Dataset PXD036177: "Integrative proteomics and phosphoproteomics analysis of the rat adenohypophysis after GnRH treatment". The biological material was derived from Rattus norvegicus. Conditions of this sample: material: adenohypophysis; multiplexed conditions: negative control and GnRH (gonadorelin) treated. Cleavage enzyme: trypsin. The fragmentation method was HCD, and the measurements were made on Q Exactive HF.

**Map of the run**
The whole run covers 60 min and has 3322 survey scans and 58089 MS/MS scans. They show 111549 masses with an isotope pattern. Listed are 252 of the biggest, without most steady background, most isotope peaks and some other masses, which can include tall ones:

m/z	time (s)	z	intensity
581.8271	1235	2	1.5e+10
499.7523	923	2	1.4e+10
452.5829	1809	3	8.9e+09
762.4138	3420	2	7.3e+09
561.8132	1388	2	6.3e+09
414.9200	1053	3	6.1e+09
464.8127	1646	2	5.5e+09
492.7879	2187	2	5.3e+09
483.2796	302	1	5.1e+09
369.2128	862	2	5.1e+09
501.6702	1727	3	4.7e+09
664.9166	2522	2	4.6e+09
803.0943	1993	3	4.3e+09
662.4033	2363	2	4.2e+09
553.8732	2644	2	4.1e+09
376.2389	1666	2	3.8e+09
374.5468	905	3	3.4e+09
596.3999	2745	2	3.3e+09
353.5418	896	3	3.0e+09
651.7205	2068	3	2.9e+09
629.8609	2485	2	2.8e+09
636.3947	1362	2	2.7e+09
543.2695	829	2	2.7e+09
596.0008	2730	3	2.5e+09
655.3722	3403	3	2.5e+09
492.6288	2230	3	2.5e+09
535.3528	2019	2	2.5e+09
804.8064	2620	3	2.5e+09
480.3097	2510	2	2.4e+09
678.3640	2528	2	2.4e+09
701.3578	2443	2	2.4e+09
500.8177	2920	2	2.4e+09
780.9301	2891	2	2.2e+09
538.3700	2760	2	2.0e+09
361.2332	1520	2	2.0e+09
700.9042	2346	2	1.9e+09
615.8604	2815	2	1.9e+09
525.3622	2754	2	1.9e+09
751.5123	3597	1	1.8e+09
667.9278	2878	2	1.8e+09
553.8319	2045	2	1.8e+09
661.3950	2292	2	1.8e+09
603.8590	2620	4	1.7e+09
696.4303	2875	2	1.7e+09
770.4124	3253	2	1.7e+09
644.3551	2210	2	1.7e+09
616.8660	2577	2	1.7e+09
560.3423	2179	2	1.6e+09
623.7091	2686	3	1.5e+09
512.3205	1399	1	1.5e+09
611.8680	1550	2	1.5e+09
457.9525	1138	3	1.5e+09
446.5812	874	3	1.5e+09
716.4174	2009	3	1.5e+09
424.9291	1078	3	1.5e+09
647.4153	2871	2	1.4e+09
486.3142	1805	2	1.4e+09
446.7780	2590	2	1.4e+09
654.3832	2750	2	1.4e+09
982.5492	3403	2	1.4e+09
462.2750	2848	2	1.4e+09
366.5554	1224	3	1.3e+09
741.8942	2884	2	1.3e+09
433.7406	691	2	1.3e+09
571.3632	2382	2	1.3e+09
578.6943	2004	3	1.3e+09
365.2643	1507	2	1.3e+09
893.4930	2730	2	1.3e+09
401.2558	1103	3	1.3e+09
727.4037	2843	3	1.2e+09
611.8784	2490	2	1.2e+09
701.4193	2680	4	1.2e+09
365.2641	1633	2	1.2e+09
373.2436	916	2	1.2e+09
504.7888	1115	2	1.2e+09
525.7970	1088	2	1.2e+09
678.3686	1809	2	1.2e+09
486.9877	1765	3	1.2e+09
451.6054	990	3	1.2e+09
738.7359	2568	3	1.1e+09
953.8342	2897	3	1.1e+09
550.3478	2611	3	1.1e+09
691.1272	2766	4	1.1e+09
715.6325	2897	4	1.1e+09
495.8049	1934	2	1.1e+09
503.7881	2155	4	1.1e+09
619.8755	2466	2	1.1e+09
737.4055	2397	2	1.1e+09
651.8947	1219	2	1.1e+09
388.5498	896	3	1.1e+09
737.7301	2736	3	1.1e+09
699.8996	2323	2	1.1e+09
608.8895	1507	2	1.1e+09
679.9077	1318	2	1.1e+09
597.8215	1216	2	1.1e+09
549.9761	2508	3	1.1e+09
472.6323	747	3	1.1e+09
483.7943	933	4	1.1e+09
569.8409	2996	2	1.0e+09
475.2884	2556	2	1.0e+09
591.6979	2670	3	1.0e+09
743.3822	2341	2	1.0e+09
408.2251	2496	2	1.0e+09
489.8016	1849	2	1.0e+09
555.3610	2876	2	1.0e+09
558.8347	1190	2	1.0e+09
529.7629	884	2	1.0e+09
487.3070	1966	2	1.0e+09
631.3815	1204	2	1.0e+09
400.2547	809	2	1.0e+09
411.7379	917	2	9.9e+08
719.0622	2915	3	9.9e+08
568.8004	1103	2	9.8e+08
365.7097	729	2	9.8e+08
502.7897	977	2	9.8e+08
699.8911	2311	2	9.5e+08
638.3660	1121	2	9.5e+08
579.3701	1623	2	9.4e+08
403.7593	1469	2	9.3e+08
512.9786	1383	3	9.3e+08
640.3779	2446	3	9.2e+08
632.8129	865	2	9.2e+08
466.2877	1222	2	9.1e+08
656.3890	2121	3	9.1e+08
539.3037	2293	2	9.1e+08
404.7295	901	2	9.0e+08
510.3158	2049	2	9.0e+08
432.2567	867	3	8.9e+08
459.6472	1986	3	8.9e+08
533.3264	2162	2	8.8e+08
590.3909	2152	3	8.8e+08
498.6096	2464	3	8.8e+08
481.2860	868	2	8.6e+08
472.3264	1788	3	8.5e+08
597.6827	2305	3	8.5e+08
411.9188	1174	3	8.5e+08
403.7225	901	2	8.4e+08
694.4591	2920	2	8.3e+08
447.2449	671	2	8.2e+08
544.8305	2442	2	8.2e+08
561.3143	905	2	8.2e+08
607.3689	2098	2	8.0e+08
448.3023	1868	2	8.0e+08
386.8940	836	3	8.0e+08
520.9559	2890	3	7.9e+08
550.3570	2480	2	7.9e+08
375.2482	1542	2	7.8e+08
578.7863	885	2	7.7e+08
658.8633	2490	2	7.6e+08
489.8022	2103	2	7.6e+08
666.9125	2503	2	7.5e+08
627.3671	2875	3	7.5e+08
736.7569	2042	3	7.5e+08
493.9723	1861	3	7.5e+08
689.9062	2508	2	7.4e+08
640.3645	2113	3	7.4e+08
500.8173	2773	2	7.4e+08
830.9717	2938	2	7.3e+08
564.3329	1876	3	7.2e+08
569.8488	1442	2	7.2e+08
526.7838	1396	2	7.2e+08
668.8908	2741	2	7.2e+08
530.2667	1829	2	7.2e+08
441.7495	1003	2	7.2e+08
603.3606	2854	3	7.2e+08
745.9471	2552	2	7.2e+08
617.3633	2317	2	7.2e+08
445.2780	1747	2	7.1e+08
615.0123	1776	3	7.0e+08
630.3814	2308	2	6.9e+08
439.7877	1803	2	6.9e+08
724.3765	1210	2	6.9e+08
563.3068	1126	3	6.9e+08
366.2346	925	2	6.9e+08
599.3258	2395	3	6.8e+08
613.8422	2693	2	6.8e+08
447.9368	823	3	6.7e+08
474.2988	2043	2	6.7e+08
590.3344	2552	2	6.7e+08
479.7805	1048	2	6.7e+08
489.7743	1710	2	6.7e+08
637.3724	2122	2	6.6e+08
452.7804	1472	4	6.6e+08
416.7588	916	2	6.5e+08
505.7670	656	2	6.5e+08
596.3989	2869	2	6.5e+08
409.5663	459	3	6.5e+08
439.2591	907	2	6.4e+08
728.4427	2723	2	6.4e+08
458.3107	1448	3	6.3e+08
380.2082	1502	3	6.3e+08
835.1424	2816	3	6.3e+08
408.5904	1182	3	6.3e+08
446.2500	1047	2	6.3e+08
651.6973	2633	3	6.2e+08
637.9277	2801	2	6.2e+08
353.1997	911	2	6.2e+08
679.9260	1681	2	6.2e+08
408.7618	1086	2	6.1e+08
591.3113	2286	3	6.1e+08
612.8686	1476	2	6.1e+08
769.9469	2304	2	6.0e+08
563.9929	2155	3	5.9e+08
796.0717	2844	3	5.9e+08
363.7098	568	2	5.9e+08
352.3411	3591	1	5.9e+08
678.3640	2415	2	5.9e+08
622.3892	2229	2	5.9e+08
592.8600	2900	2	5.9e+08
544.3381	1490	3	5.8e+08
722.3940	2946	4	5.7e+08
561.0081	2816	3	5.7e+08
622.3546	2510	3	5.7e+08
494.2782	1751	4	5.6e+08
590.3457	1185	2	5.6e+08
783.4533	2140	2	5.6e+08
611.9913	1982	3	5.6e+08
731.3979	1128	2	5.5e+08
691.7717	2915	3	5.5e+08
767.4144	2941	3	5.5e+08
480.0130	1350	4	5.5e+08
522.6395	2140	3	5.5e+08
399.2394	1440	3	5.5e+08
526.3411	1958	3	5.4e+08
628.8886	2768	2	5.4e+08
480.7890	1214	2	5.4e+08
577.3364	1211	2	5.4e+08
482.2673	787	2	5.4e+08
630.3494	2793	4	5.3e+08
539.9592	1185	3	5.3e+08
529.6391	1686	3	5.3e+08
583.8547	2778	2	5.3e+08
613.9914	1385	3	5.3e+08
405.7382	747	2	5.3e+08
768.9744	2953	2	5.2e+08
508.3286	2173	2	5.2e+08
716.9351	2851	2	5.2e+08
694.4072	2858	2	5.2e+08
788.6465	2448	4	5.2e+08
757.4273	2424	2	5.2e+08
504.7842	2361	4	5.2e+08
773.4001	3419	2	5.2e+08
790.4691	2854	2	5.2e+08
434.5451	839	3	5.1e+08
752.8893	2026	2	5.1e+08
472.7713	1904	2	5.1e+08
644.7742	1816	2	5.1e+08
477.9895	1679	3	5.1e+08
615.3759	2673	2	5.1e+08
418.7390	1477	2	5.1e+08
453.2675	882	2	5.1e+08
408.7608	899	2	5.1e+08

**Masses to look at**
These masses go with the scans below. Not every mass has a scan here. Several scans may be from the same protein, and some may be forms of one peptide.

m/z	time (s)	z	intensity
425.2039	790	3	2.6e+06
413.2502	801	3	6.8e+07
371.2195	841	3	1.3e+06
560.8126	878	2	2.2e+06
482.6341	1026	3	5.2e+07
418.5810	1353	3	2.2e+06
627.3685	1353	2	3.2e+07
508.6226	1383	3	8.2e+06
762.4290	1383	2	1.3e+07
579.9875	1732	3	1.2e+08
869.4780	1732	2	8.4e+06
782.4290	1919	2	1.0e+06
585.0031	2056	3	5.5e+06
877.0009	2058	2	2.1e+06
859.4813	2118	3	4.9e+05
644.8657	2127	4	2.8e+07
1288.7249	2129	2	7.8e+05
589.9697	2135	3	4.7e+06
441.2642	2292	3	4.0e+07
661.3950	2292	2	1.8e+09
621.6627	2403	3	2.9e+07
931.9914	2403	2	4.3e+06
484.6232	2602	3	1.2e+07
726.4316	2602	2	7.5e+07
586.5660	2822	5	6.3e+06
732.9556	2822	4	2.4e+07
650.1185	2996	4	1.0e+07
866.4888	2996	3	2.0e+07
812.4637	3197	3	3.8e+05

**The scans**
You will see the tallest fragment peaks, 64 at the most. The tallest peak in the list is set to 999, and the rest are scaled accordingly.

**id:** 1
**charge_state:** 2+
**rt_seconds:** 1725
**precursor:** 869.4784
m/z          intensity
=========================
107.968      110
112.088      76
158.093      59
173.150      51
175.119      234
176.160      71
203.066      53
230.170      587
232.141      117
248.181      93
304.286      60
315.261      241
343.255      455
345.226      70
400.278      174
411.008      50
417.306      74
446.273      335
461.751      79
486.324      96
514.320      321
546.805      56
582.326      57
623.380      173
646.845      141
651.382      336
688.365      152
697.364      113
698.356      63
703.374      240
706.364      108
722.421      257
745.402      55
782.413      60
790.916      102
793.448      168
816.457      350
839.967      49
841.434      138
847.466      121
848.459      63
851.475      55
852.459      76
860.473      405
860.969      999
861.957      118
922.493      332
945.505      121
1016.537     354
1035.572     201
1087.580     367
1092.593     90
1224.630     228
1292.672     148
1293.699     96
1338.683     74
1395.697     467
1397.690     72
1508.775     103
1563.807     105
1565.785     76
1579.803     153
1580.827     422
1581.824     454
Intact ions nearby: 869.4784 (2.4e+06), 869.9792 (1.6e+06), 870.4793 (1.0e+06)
Peptide call: (tmt)-IGNHAAEIGAETIGR 0.99
Source protein: Alpha globin (Hba-a3, A0A9K3Y8D0)
Labelled peaks: 112.088: immonium R-NH3, 158.093: y1-NH3, 175.119: y1, 230.170: tag ion, 232.141: y2, 315.261: a1, 343.255: b1, 345.226: y3, 400.278: b2, 446.273: y4, 461.751: b7++, 486.324: a3, 514.320: b3, 546.805: b9++, 582.326: b10++, 623.380: a4, 646.845: b11++, 651.382: b4, 688.365: b12-H2O++, 697.364: b12++, 698.356: y14++, 703.374: y7, 722.421: b5, 745.402: b13-NH3++, 782.413: b14++, 793.448: b6, 816.457: y8, 860.473: p-H2O++, 860.969: p-NH3++, 922.493: b7, 945.505: y9, 1016.537: y10, 1035.572: b8, 1087.580: y11, 1092.593: b9, 1224.630: y12, 1292.672: b11, 1338.683: y13, 1395.697: y14, 1563.807: b14

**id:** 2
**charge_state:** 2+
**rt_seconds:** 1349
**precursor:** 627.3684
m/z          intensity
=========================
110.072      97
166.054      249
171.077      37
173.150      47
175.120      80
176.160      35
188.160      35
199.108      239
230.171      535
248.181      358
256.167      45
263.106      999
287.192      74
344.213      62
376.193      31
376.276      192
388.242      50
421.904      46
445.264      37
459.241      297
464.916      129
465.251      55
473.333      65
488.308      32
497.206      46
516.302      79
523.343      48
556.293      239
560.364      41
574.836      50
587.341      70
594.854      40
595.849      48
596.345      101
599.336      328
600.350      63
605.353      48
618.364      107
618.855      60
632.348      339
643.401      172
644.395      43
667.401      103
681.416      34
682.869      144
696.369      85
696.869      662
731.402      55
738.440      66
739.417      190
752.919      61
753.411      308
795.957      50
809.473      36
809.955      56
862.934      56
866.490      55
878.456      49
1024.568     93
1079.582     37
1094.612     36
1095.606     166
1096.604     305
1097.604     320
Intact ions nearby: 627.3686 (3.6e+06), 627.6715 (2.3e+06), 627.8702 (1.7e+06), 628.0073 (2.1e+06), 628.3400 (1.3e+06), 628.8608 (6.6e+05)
Peptide call: (tmt)-GTGAAGSFK(tmt) 0.90
Source protein: Histone H1.1 (H1-1, D4A3K5)
Labelled peaks: 230.171: tag ion, 287.192: b1, 376.276: y1, 388.242: b2, 445.264: b3, 488.308: a4, 516.302: b4, 523.343: y2, 587.341: b5, 618.364: p-H2O++, 618.855: p-NH3++, 667.401: y4, 731.402: b7, 738.440: y5, 809.473: y6, 866.490: y7, 878.456: b8

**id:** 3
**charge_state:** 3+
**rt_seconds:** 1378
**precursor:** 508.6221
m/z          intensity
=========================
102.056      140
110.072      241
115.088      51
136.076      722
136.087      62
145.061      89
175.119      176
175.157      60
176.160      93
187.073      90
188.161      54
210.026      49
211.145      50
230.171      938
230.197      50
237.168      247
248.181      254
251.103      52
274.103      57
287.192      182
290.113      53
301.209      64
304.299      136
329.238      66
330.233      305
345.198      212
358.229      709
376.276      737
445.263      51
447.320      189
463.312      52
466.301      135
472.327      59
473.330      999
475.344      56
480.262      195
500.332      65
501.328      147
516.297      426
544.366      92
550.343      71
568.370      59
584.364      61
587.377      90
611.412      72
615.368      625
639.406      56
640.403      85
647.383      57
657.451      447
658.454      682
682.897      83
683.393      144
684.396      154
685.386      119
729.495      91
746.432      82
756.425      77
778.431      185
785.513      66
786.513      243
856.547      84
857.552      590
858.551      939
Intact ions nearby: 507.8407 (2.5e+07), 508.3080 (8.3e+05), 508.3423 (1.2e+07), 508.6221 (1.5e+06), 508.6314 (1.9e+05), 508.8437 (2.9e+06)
Peptide call: (tmt)-ASGAVYSGEPK(tmt) 0.98
Source protein: Sphingosine-1-phosphate lyase 1 (Sgpl1, Q8CHN6)
Labelled peaks: 102.056: immonium E, 136.076: immonium Y, 230.171: tag ion, 237.168: y2++, 274.103: SGE internal, 301.209: b1, 376.276: y1, 445.263: b3, 473.330: y2, 516.297: b4, 584.364: y3-H2O, 587.377: a5, 615.368: b5, 746.432: y5, 778.431: b6

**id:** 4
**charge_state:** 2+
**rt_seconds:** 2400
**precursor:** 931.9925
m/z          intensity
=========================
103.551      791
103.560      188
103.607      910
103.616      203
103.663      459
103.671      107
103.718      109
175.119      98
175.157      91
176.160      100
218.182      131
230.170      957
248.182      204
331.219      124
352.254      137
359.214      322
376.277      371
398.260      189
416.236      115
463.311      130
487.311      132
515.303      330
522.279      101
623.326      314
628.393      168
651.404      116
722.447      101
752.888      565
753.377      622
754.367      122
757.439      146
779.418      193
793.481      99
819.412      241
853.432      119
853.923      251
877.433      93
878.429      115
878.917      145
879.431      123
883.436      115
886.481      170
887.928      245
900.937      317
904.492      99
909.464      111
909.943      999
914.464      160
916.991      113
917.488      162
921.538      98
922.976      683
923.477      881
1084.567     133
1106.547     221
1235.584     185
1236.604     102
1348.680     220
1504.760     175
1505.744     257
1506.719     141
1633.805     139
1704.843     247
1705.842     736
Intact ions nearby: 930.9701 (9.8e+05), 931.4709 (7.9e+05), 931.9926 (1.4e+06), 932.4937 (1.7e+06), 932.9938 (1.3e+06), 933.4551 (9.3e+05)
Peptide call: (tmt)-EGVIEC(cam)SFVQSK(tmt) and a sodium ion in place of a proton (+21.982 Da), position not fixed by the fragments 0.90
Source protein: Malate dehydrogenase, mitochondrial (Mdh2, P04636)
Labelled peaks: 230.170: tag ion, 331.219: a1, 359.214: b1, 376.277: y1, 416.236: b2, 463.311: y2, 487.311: a3, 515.303: b3, 628.393: b4, 752.888: y11++, 779.418: b5, 922.976: p-H2O++, 923.477: p-NH3++, 1084.567: y7, 1235.584: y8, 1348.680: y9, 1504.760: y11

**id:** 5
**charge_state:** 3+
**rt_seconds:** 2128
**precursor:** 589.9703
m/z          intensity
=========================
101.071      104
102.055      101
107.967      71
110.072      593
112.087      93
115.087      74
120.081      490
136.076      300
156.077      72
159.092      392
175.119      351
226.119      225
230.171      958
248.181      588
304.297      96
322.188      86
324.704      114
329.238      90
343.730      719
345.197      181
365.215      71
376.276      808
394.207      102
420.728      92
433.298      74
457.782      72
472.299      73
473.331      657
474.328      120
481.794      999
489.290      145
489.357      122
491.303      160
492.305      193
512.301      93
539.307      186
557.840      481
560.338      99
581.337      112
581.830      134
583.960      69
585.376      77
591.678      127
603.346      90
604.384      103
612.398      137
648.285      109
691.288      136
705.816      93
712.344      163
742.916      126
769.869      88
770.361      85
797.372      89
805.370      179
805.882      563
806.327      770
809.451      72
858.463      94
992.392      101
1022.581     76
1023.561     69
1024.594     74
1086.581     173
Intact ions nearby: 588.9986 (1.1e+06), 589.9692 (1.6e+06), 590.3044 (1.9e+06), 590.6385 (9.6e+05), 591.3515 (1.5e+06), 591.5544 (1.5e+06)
Peptide call: (tmt)-DC(cam)GEDWFRPK(tmt) 0.99
Source protein: MAD2L1 binding protein (Mad2l1bp, A6JIT6)
Labelled peaks: 102.055: immonium E, 112.087: immonium R-NH3, 120.081: immonium F, 159.092: immonium W, 230.171: tag ion, 345.197: b1, 376.276: y1, 473.331: y2, 481.794: y5++, 539.307: y6++, 583.960: p-H2O+++, 612.398: y3-NH3, 648.285: b8++, 691.288: b4, 712.344: y9++, 806.327: b5, 992.392: b6

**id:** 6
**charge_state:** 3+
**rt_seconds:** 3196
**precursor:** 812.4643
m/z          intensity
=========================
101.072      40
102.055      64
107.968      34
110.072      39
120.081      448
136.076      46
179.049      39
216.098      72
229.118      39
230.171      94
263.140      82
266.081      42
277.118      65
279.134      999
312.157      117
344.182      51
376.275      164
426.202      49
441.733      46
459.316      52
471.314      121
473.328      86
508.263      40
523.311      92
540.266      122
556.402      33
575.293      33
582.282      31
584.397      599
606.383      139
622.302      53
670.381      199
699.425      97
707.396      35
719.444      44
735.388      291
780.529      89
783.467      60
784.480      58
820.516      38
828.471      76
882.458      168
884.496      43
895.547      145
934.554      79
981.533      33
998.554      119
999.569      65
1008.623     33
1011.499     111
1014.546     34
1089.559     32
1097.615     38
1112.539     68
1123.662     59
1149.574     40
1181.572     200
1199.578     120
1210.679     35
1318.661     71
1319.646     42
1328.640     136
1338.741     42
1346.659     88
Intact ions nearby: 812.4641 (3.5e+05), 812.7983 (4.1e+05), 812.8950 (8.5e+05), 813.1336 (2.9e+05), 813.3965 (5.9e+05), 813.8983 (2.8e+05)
Peptide call: (tmt)-GIAIPVDLDSQVNTLFM(ox)K(tmt) 0.99
Source protein: Inositol 1,4,5-trisphosphate-gated calcium channel ITPR2 (Itpr2, P29995)
Labelled peaks: 101.072: immonium Q, 120.081: immonium F, 230.171: tag ion, 312.157: PVD internal, 376.275: y1, 459.316: y2-CH4SO, 471.314: b3, 523.311: y2, 540.266: PVDLD internal, 556.402: a4, 584.397: b4, 606.383: y3-CH4SO, 670.381: y3, 780.529: b6, 783.467: y4, 820.516: y5-CH4SO, 884.496: y5, 895.547: b7, 934.554: y6-CH4SO, 981.533: y6-NH3, 998.554: y6, 1008.623: b8, 1097.615: y7, 1123.662: b9, 1210.679: b10, 1338.741: b11

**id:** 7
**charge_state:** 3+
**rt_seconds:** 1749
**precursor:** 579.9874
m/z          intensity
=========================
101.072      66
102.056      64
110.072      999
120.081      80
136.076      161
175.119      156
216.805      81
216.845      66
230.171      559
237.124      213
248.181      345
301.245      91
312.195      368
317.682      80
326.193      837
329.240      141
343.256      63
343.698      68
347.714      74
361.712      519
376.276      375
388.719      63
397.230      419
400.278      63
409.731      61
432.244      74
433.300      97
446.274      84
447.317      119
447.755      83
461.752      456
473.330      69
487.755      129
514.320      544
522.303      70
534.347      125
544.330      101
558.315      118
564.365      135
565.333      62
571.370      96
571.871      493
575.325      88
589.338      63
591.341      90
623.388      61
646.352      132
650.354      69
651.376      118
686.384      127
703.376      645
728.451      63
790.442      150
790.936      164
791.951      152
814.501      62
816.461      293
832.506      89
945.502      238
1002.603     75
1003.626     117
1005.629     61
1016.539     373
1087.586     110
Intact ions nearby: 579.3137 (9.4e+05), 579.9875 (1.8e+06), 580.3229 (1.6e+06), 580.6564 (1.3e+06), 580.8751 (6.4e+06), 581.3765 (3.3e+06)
The same neutral mass as scan 1, in a different charge state and at about the same time. The peaks in common include that scan's b7++, y1, y4, y7, y8, y9, y10 and y11.
Peptide call: (tmt)-IGNHAAEIGAETIGR 0.99
Source protein: Alpha globin (Hba-a3, A0A9K3Y8D0)
Labelled peaks: 102.056: immonium E, 110.072: immonium H, 175.119: y1, 230.171: tag ion, 317.682: b4-NH3++, 326.193: b4++, 343.256: b1, 361.712: b5++, 388.719: b6-NH3++, 397.230: b6++, 400.278: b2, 446.274: y4, 461.752: b7++, 514.320: b3, 623.388: a4, 646.352: y6, 651.376: b4, 703.376: y7, 816.461: y8, 945.502: y9, 1016.539: y10, 1087.586: y11

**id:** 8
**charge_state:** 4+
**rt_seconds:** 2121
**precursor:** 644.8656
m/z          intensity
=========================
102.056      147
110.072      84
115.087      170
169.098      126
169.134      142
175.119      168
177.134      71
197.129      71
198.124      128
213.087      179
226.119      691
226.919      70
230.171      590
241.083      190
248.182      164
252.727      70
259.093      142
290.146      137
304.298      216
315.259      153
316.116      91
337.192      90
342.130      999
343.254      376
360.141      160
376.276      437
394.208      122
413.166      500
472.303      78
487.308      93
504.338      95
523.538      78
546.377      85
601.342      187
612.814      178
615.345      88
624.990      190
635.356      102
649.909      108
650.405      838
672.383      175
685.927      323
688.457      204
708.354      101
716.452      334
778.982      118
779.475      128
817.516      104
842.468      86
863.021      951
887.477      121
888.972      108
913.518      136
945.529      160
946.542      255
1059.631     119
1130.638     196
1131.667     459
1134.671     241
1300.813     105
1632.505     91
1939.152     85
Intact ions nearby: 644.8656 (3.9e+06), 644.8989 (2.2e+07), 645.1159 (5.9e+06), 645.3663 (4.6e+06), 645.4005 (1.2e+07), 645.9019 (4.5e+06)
Peptide call: (ac)-SETAPVPQPASVAPEK(tmt)PAATK(tmt) 0.90
Source protein: Histone H1.1 (H1-1, D4A3K5)
Labelled peaks: 102.056: a1, 230.171: tag ion, 241.083: b2-H2O, 259.093: b2, 342.130: b3-H2O, 360.141: b3, 376.276: y1, 394.208: PQPA internal, 413.166: b4-H2O, 650.405: y8++, 685.927: y9++, 716.452: y5, 778.982: y11++, 863.021: y13++

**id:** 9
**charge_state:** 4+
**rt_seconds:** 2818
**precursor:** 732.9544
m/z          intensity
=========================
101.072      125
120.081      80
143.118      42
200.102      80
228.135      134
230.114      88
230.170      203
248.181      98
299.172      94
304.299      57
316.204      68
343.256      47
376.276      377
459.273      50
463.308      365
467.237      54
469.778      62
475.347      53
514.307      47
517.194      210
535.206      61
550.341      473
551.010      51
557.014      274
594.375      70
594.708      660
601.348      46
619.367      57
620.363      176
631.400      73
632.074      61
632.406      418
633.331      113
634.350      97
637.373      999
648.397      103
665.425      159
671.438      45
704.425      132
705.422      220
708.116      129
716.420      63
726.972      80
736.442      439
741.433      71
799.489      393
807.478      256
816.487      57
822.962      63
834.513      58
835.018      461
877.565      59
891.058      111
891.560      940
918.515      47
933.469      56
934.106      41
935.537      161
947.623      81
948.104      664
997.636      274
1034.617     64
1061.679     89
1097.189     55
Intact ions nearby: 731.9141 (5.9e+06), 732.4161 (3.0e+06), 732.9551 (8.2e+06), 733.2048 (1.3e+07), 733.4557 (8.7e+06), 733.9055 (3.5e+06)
Peptide call: (tmt)-K(tmt)K(tmt)PAGPSVSELIVQAVSSSK(tmt) 0.99
Source protein: Histone H1.1 (H1-1, D4A3K5)
Labelled peaks: 101.072: immonium Q, 200.102: QA internal, 228.135: VQ internal, 230.170: tag ion, 299.172: VQA internal, 376.276: y1, 463.308: y2, 550.341: y3, 557.014: b10+++, 594.708: b11+++, 619.367: y4-H2O, 632.406: b12+++, 637.373: y4, 665.425: b13+++, 708.116: b14+++, 736.442: y5, 807.478: y6, 835.018: b10++, 891.560: b11++, 918.515: y7-NH3, 935.537: y7, 948.104: b12++, 997.636: b13++, 1097.189: b15++

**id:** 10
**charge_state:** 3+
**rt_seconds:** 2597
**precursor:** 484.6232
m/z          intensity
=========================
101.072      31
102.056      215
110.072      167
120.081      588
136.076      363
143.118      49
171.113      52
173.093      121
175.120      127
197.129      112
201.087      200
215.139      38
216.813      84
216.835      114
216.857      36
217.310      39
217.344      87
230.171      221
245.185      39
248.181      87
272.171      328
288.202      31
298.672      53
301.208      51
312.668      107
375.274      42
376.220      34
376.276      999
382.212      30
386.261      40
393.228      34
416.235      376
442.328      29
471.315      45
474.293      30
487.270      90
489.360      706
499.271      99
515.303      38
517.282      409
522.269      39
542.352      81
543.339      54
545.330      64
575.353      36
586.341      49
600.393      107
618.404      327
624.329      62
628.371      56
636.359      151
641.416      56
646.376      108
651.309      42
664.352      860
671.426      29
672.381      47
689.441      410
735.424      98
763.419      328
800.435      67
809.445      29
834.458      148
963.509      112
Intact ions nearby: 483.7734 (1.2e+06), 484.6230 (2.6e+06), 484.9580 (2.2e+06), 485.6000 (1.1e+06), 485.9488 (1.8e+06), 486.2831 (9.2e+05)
Peptide call: (tmt)-AN(deam)TFVAELK(tmt) 0.99
Source protein: Malate dehydrogenase, mitochondrial (Mdh2, P04636)
Labelled peaks: 102.056: immonium E, 120.081: immonium F, 143.118: VA-CO internal, 171.113: VA internal, 173.093: AE-CO internal, 201.087: AE internal, 230.171: tag ion, 245.185: y2++, 301.208: b1, 376.276: y1, 416.235: b2, 489.360: y2, 499.271: b3-H2O, 517.282: b3, 600.393: y3-H2O, 618.404: y3, 636.359: a4, 664.352: b4, 671.426: y4-H2O, 689.441: y4, 735.424: a5, 763.419: b5, 834.458: b6, 963.509: b7

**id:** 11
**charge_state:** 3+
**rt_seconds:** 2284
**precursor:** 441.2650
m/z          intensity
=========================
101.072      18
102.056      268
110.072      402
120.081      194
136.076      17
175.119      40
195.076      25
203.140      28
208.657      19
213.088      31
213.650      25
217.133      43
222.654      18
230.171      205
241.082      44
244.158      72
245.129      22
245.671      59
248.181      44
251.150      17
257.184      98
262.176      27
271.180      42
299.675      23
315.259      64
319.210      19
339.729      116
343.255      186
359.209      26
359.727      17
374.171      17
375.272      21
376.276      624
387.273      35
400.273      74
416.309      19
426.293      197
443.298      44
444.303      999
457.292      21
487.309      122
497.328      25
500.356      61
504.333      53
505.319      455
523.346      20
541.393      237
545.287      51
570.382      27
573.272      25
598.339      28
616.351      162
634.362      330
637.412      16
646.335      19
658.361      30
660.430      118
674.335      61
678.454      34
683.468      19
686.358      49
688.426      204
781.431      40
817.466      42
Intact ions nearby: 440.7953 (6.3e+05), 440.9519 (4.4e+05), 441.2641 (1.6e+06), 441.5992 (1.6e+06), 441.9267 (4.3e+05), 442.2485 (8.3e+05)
Peptide call: (tmt)-ITPFEEK(tmt) 0.99
Source protein: Malate dehydrogenase, mitochondrial (Mdh2, P04636)
Labelled peaks: 102.056: immonium E, 120.081: immonium F, 217.133: PF-CO internal, 230.171: tag ion, 244.158: y2-H2O++, 245.129: PF internal, 315.259: a1, 343.255: b1, 374.171: PFE internal, 376.276: y1, 416.309: a2, 426.293: b2-H2O, 444.303: b2, 487.309: y2-H2O, 505.319: y2, 523.346: b3-H2O, 616.351: y3-H2O, 634.362: y3, 660.430: a4, 688.426: b4, 781.431: y4, 817.466: b5

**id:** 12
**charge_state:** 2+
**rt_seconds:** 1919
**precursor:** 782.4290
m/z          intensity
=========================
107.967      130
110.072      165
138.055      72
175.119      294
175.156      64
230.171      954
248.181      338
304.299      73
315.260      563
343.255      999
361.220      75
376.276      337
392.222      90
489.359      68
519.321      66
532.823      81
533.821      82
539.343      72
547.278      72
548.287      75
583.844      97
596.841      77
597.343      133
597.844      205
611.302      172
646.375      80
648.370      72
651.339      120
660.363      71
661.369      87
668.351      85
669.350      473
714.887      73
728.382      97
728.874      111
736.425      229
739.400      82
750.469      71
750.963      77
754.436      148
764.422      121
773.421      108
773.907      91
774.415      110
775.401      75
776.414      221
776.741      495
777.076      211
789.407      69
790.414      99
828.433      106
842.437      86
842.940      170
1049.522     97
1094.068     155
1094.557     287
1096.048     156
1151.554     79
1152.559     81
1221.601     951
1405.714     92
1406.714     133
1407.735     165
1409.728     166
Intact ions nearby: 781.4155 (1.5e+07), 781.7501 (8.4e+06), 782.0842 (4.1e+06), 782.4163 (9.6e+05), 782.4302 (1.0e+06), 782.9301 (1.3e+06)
Peptide call: (tmt)-IPSGEDC(cam)SLK(tmt) 0.90
Source protein: Protein SGT1 homolog (Sugt1, B0BN85)
Labelled peaks: 230.171: tag ion, 315.260: a1, 343.255: b1, 376.276: y1, 489.359: y2, 611.302: y9++, 736.425: y4, 773.421: p-H2O++, 773.907: p-NH3++, 774.415: p-NH3++ M+1, 828.433: b6, 1221.601: y9

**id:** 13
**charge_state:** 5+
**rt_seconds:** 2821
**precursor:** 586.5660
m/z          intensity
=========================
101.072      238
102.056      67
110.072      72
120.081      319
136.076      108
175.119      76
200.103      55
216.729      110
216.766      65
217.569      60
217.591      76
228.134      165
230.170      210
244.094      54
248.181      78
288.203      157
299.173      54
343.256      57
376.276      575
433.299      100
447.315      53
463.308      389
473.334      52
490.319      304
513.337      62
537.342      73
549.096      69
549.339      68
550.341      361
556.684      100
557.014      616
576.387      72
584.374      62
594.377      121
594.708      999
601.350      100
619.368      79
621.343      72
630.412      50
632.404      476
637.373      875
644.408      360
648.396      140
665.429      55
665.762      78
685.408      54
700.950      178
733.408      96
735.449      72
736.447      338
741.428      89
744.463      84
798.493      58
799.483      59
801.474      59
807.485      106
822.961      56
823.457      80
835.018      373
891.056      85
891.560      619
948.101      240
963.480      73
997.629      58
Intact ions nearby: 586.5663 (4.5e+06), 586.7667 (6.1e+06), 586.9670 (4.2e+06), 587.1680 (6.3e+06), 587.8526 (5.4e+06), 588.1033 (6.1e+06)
The same neutral mass as scan 9, at another charge and at about the same time. The peaks in common include that scan's b13++, b13+++, y1, y2, y3, y4, y5 and y6.
Peptide call: (tmt)-K(tmt)K(tmt)PAGPSVSELIVQAVSSSK(tmt) 0.99
Source protein: Histone H1.1 (H1-1, D4A3K5)
Labelled peaks: 101.072: immonium Q, 102.056: immonium E, 200.103: QA internal, 228.134: VQ internal, 230.170: tag ion, 299.173: VQA internal, 376.276: y1, 463.308: y2, 550.341: y3, 557.014: b10+++, 594.708: b11+++, 619.368: y4-H2O, 632.404: b12+++, 637.373: y4, 665.429: b13+++, 665.762: b13+++ M+1, 736.447: y5, 807.485: y6, 835.018: b10++, 891.560: b11++, 948.101: b12++, 997.629: b13++

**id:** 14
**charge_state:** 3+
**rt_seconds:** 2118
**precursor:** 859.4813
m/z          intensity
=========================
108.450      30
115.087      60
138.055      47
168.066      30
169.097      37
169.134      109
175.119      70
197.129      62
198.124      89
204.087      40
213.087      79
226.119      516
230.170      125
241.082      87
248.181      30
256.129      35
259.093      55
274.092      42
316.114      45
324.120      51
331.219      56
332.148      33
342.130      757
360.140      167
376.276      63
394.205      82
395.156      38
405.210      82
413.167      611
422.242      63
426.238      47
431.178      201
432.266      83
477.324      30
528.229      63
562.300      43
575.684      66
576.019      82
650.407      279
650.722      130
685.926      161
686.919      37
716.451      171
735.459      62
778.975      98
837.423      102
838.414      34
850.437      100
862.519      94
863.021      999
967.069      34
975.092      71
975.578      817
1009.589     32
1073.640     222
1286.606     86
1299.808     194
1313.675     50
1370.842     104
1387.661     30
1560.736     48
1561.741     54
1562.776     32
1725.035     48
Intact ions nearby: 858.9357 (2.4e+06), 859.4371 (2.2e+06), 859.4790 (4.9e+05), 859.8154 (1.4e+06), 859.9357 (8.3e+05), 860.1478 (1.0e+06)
Same neutral mass as scan 8, in a different charge state and at about the same time. The peaks in common include scan 8's b2, b3, y1, y5, y8++, y9++, y11++ and y13++.
Peptide call: (ac)-SETAPVPQPASVAPEK(tmt)PAATK(tmt) 0.99
Source protein: Histone H1.1 (H1-1, D4A3K5)
Labelled peaks: 169.097: AP internal, 169.134: PV-CO internal, 197.129: PV internal, 198.124: PQ-CO internal, 226.119: PQ internal, 230.170: tag ion, 241.082: b2-H2O, 256.129: PAS internal, 259.093: b2, 332.148: a3, 342.130: b3-H2O, 360.140: b3, 376.276: y1, 413.167: b4-H2O, 422.242: PVPQ internal, 426.238: PASVA internal, 431.178: b4, 477.324: y2, 528.229: b5, 650.407: y8++, 685.926: y9++, 716.451: y5, 735.459: y10++, 778.975: y11++, 863.021: y13++, 967.069: y15-NH3++, 975.578: y15++, 1073.640: y17++, 1299.808: y8, 1370.842: y9, 1725.035: y13

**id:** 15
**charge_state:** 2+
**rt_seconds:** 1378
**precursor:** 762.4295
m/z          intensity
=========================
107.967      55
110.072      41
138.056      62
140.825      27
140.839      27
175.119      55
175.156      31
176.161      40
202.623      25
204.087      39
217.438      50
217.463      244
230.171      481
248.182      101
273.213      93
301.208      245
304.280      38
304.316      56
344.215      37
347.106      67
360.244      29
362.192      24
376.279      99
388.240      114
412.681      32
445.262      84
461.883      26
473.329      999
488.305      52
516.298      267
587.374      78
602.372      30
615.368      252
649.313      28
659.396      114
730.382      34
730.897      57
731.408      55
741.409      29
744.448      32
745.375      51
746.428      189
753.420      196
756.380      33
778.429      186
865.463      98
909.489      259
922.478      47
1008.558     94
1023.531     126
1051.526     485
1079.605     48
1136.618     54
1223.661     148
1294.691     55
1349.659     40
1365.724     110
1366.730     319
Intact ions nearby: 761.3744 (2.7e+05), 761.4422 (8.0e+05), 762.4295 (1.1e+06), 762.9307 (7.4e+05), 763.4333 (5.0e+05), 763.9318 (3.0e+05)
Same neutral mass as scan 3, in a different charge state and at about the same time. Shared peaks include scan 3's b1, b3, b4, b5, b6, y1, y2 and y5.
Peptide call: (tmt)-ASGAVYSGEPK(tmt) 0.99
Source protein: Sphingosine-1-phosphate lyase 1 (Sgpl1, Q8CHN6)
Labelled peaks: 230.171: tag ion, 273.213: a1, 301.208: b1, 360.244: a2, 376.279: y1, 388.240: b2, 445.262: b3, 473.329: y2, 488.305: a4, 516.298: b4, 587.374: a5, 602.372: y3, 615.368: b5, 659.396: y4, 746.428: y5, 753.420: p-H2O++, 778.429: b6, 865.463: b7, 909.489: y6, 922.478: b8, 1008.558: y7, 1023.531: a9, 1051.526: b9, 1079.605: y8, 1136.618: y9, 1223.661: y10

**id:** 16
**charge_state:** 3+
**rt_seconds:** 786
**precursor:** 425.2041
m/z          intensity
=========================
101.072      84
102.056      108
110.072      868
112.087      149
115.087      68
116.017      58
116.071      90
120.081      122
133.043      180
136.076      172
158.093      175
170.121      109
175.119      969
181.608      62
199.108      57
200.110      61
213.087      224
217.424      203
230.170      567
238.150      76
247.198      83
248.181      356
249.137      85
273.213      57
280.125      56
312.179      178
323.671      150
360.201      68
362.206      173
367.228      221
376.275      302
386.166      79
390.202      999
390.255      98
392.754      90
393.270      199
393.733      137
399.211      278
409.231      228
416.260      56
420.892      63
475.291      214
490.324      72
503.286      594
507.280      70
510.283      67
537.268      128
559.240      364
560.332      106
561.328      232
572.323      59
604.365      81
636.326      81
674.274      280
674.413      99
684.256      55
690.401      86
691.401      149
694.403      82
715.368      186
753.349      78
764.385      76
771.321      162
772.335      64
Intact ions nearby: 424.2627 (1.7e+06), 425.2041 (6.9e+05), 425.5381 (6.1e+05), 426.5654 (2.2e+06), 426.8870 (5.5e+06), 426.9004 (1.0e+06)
Peptide call: (tmt)-C(cam)LPDC(cam)SHR 0.99
Source protein: Protein-serine O-palmitoleoyltransferase porcupine (Porcn, A0A8I5Y6B0)
Labelled peaks: 110.072: immonium H, 112.087: immonium R-NH3, 133.043: immonium C(cam), 158.093: y1-NH3, 175.119: y1, 200.110: y3++, 213.087: PD internal, 230.170: tag ion, 280.125: y4++, 312.179: y2, 362.206: a1, 386.166: y6++, 390.202: b1, 399.211: y3, 475.291: a2, 503.286: b2, 559.240: y4, 674.274: y5, 715.368: b4, 771.321: y6

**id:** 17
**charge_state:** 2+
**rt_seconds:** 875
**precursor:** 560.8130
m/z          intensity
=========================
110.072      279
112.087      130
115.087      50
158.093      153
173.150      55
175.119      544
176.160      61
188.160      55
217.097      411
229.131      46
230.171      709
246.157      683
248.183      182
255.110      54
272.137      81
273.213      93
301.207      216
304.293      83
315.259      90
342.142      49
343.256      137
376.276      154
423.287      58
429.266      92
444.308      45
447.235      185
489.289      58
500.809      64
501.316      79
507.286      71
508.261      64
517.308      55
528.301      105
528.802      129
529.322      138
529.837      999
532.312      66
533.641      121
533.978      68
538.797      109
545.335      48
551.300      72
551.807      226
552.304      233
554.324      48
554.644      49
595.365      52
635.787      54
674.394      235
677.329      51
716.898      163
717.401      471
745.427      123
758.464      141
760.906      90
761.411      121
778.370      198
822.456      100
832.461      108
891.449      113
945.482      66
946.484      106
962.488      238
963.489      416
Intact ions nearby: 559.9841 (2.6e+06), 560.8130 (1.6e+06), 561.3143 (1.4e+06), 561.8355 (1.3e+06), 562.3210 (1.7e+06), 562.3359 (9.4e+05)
Peptide call: (tmt)-LTTEASNR 0.80
Source protein: MAD2L1 binding protein (Mad2l1bp, A6JIT6), if the peptide is right
Labelled peaks: 112.087: immonium R-NH3, 158.093: y1-NH3, 175.119: y1, 230.171: tag ion, 272.137: y2-NH3, 315.259: a1, 343.256: b1, 444.308: b2, 447.235: y4, 551.807: p-H2O++, 552.304: p-NH3++, 674.394: b4, 677.329: y6, 745.427: b5, 778.370: y7, 832.461: b6

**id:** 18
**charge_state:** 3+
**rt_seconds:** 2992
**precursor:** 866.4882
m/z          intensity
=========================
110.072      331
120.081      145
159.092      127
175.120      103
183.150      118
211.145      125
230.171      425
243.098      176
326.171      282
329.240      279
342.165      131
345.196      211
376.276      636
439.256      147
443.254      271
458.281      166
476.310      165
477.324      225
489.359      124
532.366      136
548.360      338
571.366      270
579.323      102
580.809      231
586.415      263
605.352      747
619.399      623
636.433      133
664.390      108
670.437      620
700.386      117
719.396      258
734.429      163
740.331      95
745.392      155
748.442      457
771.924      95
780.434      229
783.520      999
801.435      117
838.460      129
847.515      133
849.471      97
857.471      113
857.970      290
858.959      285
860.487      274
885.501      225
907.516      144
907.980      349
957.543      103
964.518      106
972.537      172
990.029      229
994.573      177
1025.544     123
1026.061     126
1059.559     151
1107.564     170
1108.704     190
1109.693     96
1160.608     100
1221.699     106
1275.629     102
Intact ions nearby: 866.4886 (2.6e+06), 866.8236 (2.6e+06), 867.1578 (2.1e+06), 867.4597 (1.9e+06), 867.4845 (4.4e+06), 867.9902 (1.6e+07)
Peptide call: (tmt)-DILVLPLDLTDTSSHEAATK(tmt) 0.99
Source protein: Dehydrogenase/reductase 7 (Dhrs7, D4A0T8)
Labelled peaks: 110.072: immonium H, 183.150: LP-CO internal, 211.145: LP internal, 230.171: tag ion, 326.171: PLD internal, 345.196: b1, 376.276: y1, 439.256: LPLD internal, 443.254: y6++, 458.281: b2, 477.324: y2, 548.360: y3, 571.366: b3, 580.809: y9++, 619.399: y4, 670.437: b4, 745.392: y12++, 748.442: y5, 783.520: b5, 860.487: p-H2O+++, 885.501: y6, 907.980: y15++, 964.518: y16++, 972.537: y7, 990.029: b16++, 1025.544: b17++, 1059.559: y8, 1160.608: y9, 1275.629: y10

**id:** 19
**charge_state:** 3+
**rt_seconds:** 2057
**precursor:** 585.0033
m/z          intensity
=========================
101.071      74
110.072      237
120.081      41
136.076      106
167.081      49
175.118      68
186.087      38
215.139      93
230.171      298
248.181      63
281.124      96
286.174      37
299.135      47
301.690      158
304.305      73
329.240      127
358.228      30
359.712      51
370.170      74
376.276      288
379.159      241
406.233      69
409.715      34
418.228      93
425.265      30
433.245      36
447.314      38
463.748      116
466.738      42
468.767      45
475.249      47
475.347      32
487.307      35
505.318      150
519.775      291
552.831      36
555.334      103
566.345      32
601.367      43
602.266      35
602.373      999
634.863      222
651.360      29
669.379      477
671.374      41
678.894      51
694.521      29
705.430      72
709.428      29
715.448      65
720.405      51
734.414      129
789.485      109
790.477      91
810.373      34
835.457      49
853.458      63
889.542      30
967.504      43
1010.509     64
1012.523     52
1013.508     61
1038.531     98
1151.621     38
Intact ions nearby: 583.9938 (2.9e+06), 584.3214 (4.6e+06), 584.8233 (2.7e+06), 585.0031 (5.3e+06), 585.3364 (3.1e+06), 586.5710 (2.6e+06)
Peptide call: (tmt)-VPENPSNALPEK(tmt) 0.99
Source protein: Small ribosomal subunit protein uS15m (Mrps15, Q5XI37)
Labelled peaks: 186.087: NA internal, 230.171: tag ion, 281.124: NPS-H2O internal, 299.135: NPS internal, 301.690: y3++, 329.240: b1, 358.228: y4++, 370.170: PSNA internal, 376.276: y1, 487.307: y2-H2O, 505.318: y2, 555.334: b3, 602.373: y3, 651.360: b4-H2O, 669.379: b4, 715.448: y4, 835.457: b6-H2O, 853.458: b6, 967.504: b7, 1038.531: b8, 1151.621: b9

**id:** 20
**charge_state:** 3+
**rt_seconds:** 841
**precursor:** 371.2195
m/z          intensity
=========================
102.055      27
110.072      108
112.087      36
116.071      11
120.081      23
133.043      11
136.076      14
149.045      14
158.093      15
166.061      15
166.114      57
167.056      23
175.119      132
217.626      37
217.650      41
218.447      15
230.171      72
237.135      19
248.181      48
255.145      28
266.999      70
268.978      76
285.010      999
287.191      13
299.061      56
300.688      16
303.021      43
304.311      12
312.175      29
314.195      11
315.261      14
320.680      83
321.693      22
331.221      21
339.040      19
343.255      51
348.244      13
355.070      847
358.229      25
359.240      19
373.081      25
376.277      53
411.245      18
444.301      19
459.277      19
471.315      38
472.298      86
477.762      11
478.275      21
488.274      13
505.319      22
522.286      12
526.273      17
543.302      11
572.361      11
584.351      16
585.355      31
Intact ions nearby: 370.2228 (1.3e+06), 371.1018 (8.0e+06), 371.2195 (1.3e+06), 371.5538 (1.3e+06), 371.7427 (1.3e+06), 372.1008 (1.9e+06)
Peptide call: (tmt)-TQLEVHR 0.45 / (tmt)-LTQVEHR 0.30
Source protein: Centrosomal protein 152 (Cep152, A0ABK0M6U6), if the peptide is right
Labelled peaks for the leading candidate: 102.055: immonium E, 110.072: immonium H, 112.087: immonium R-NH3, 158.093: y1-NH3, 175.119: y1, 230.171: tag ion, 312.175: y2, 331.221: b1, 411.245: y3, 459.277: b2, 522.286: y4-H2O, 572.361: b3

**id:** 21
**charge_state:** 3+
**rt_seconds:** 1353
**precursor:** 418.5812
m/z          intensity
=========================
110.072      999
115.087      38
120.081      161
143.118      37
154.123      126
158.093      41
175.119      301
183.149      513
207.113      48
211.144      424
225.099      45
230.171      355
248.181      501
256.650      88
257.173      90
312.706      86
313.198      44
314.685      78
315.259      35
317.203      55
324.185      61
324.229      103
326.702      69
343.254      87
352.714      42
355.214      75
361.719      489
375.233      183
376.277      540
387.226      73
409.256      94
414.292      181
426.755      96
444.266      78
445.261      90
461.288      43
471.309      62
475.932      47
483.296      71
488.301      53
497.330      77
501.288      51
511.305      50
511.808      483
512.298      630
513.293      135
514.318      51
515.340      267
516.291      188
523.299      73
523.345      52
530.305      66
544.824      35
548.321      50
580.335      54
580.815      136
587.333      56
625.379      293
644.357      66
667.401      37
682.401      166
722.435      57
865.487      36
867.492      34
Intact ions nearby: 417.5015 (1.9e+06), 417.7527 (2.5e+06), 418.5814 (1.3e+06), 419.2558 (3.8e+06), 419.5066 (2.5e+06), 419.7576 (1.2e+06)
Same neutral mass as scan 2, at another charge and at about the same time. The peaks in common include scan 2's b3, b4, b5, y1, y2 and y4.
Peptide call: (tmt)-GTGAAGSFK(tmt) 0.90
Source protein: Histone H1.1 (H1-1, D4A3K5)
Labelled peaks: 120.081: immonium F, 230.171: tag ion, 376.277: y1, 445.261: b3, 488.301: a4, 516.291: b4, 523.345: y2, 587.333: b5, 644.357: b6, 667.401: y4

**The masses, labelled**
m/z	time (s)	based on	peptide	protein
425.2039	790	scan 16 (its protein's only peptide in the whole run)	(tmt)-C(cam)LPDC(cam)SHR	Porcn (rests on one peptide)
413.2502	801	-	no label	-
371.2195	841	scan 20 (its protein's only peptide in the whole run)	(tmt)-TQLEVHR (only a guess)	Cep152, if the peptide is right (rests on one peptide)
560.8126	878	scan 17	(tmt)-LTTEASNR (uncertain)	Mad2l1bp, if the peptide is right
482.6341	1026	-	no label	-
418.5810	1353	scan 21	(tmt)-GTGAAGSFK(tmt)	H1-1
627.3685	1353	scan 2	(tmt)-GTGAAGSFK(tmt)	H1-1
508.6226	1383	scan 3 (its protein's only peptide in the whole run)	(tmt)-ASGAVYSGEPK(tmt)	Sgpl1 (rests on one peptide)
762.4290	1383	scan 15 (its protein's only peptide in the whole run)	(tmt)-ASGAVYSGEPK(tmt)	Sgpl1 (rests on one peptide)
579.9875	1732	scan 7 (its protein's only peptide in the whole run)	(tmt)-IGNHAAEIGAETIGR	Hba-a3 (rests on one peptide)
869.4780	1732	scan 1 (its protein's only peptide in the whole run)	(tmt)-IGNHAAEIGAETIGR	Hba-a3 (rests on one peptide)
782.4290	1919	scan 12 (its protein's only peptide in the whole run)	(tmt)-IPSGEDC(cam)SLK(tmt)	Sugt1 (rests on one peptide)
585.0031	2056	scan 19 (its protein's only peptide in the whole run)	(tmt)-VPENPSNALPEK(tmt)	Mrps15 (rests on one peptide)
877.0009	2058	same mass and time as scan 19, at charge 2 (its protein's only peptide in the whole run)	(tmt)-VPENPSNALPEK(tmt)	Mrps15 (rests on one peptide)
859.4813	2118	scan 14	(ac)-SETAPVPQPASVAPEK(tmt)PAATK(tmt)	H1-1
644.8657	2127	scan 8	(ac)-SETAPVPQPASVAPEK(tmt)PAATK(tmt)	H1-1
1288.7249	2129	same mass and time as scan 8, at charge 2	(ac)-SETAPVPQPASVAPEK(tmt)PAATK(tmt)	H1-1
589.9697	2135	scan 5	(tmt)-DC(cam)GEDWFRPK(tmt)	Mad2l1bp
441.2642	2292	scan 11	(tmt)-ITPFEEK(tmt)	Mdh2
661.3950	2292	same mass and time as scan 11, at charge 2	(tmt)-ITPFEEK(tmt)	Mdh2
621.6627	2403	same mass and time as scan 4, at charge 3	(tmt)-EGVIEC(cam)SFVQSK(tmt) and a sodium ion in place of a proton (+21.982 Da), position not fixed by the fragments	Mdh2
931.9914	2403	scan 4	(tmt)-EGVIEC(cam)SFVQSK(tmt) with a sodium ion in place of a proton (+21.982 Da); the site is not settled	Mdh2
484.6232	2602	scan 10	(tmt)-AN(deam)TFVAELK(tmt)	Mdh2
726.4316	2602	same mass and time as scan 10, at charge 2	(tmt)-AN(deam)TFVAELK(tmt)	Mdh2
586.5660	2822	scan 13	(tmt)-K(tmt)K(tmt)PAGPSVSELIVQAVSSSK(tmt)	H1-1
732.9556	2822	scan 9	(tmt)-K(tmt)K(tmt)PAGPSVSELIVQAVSSSK(tmt)	H1-1
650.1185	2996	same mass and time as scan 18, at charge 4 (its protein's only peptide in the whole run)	(tmt)-DILVLPLDLTDTSSHEAATK(tmt)	Dhrs7 (rests on one peptide)
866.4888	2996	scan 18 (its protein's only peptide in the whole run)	(tmt)-DILVLPLDLTDTSSHEAATK(tmt)	Dhrs7 (rests on one peptide)
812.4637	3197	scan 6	(tmt)-GIAIPVDLDSQVNTLFM(ox)K(tmt)	Itpr2

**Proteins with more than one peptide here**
- Scans 2, 8, 9, 13, 14 and 21: 3 peptides of Histone H1.1 (H1-1, D4A3K5). These scans cover residues 2-22, 35-54 and 100-108 of its 214 residues.
- Scans 4, 10 and 11: 3 peptides of Malate dehydrogenase, mitochondrial (Mdh2, P04636). These scans cover residues 177-185, 270-281 and 308-314 of its 338 residues.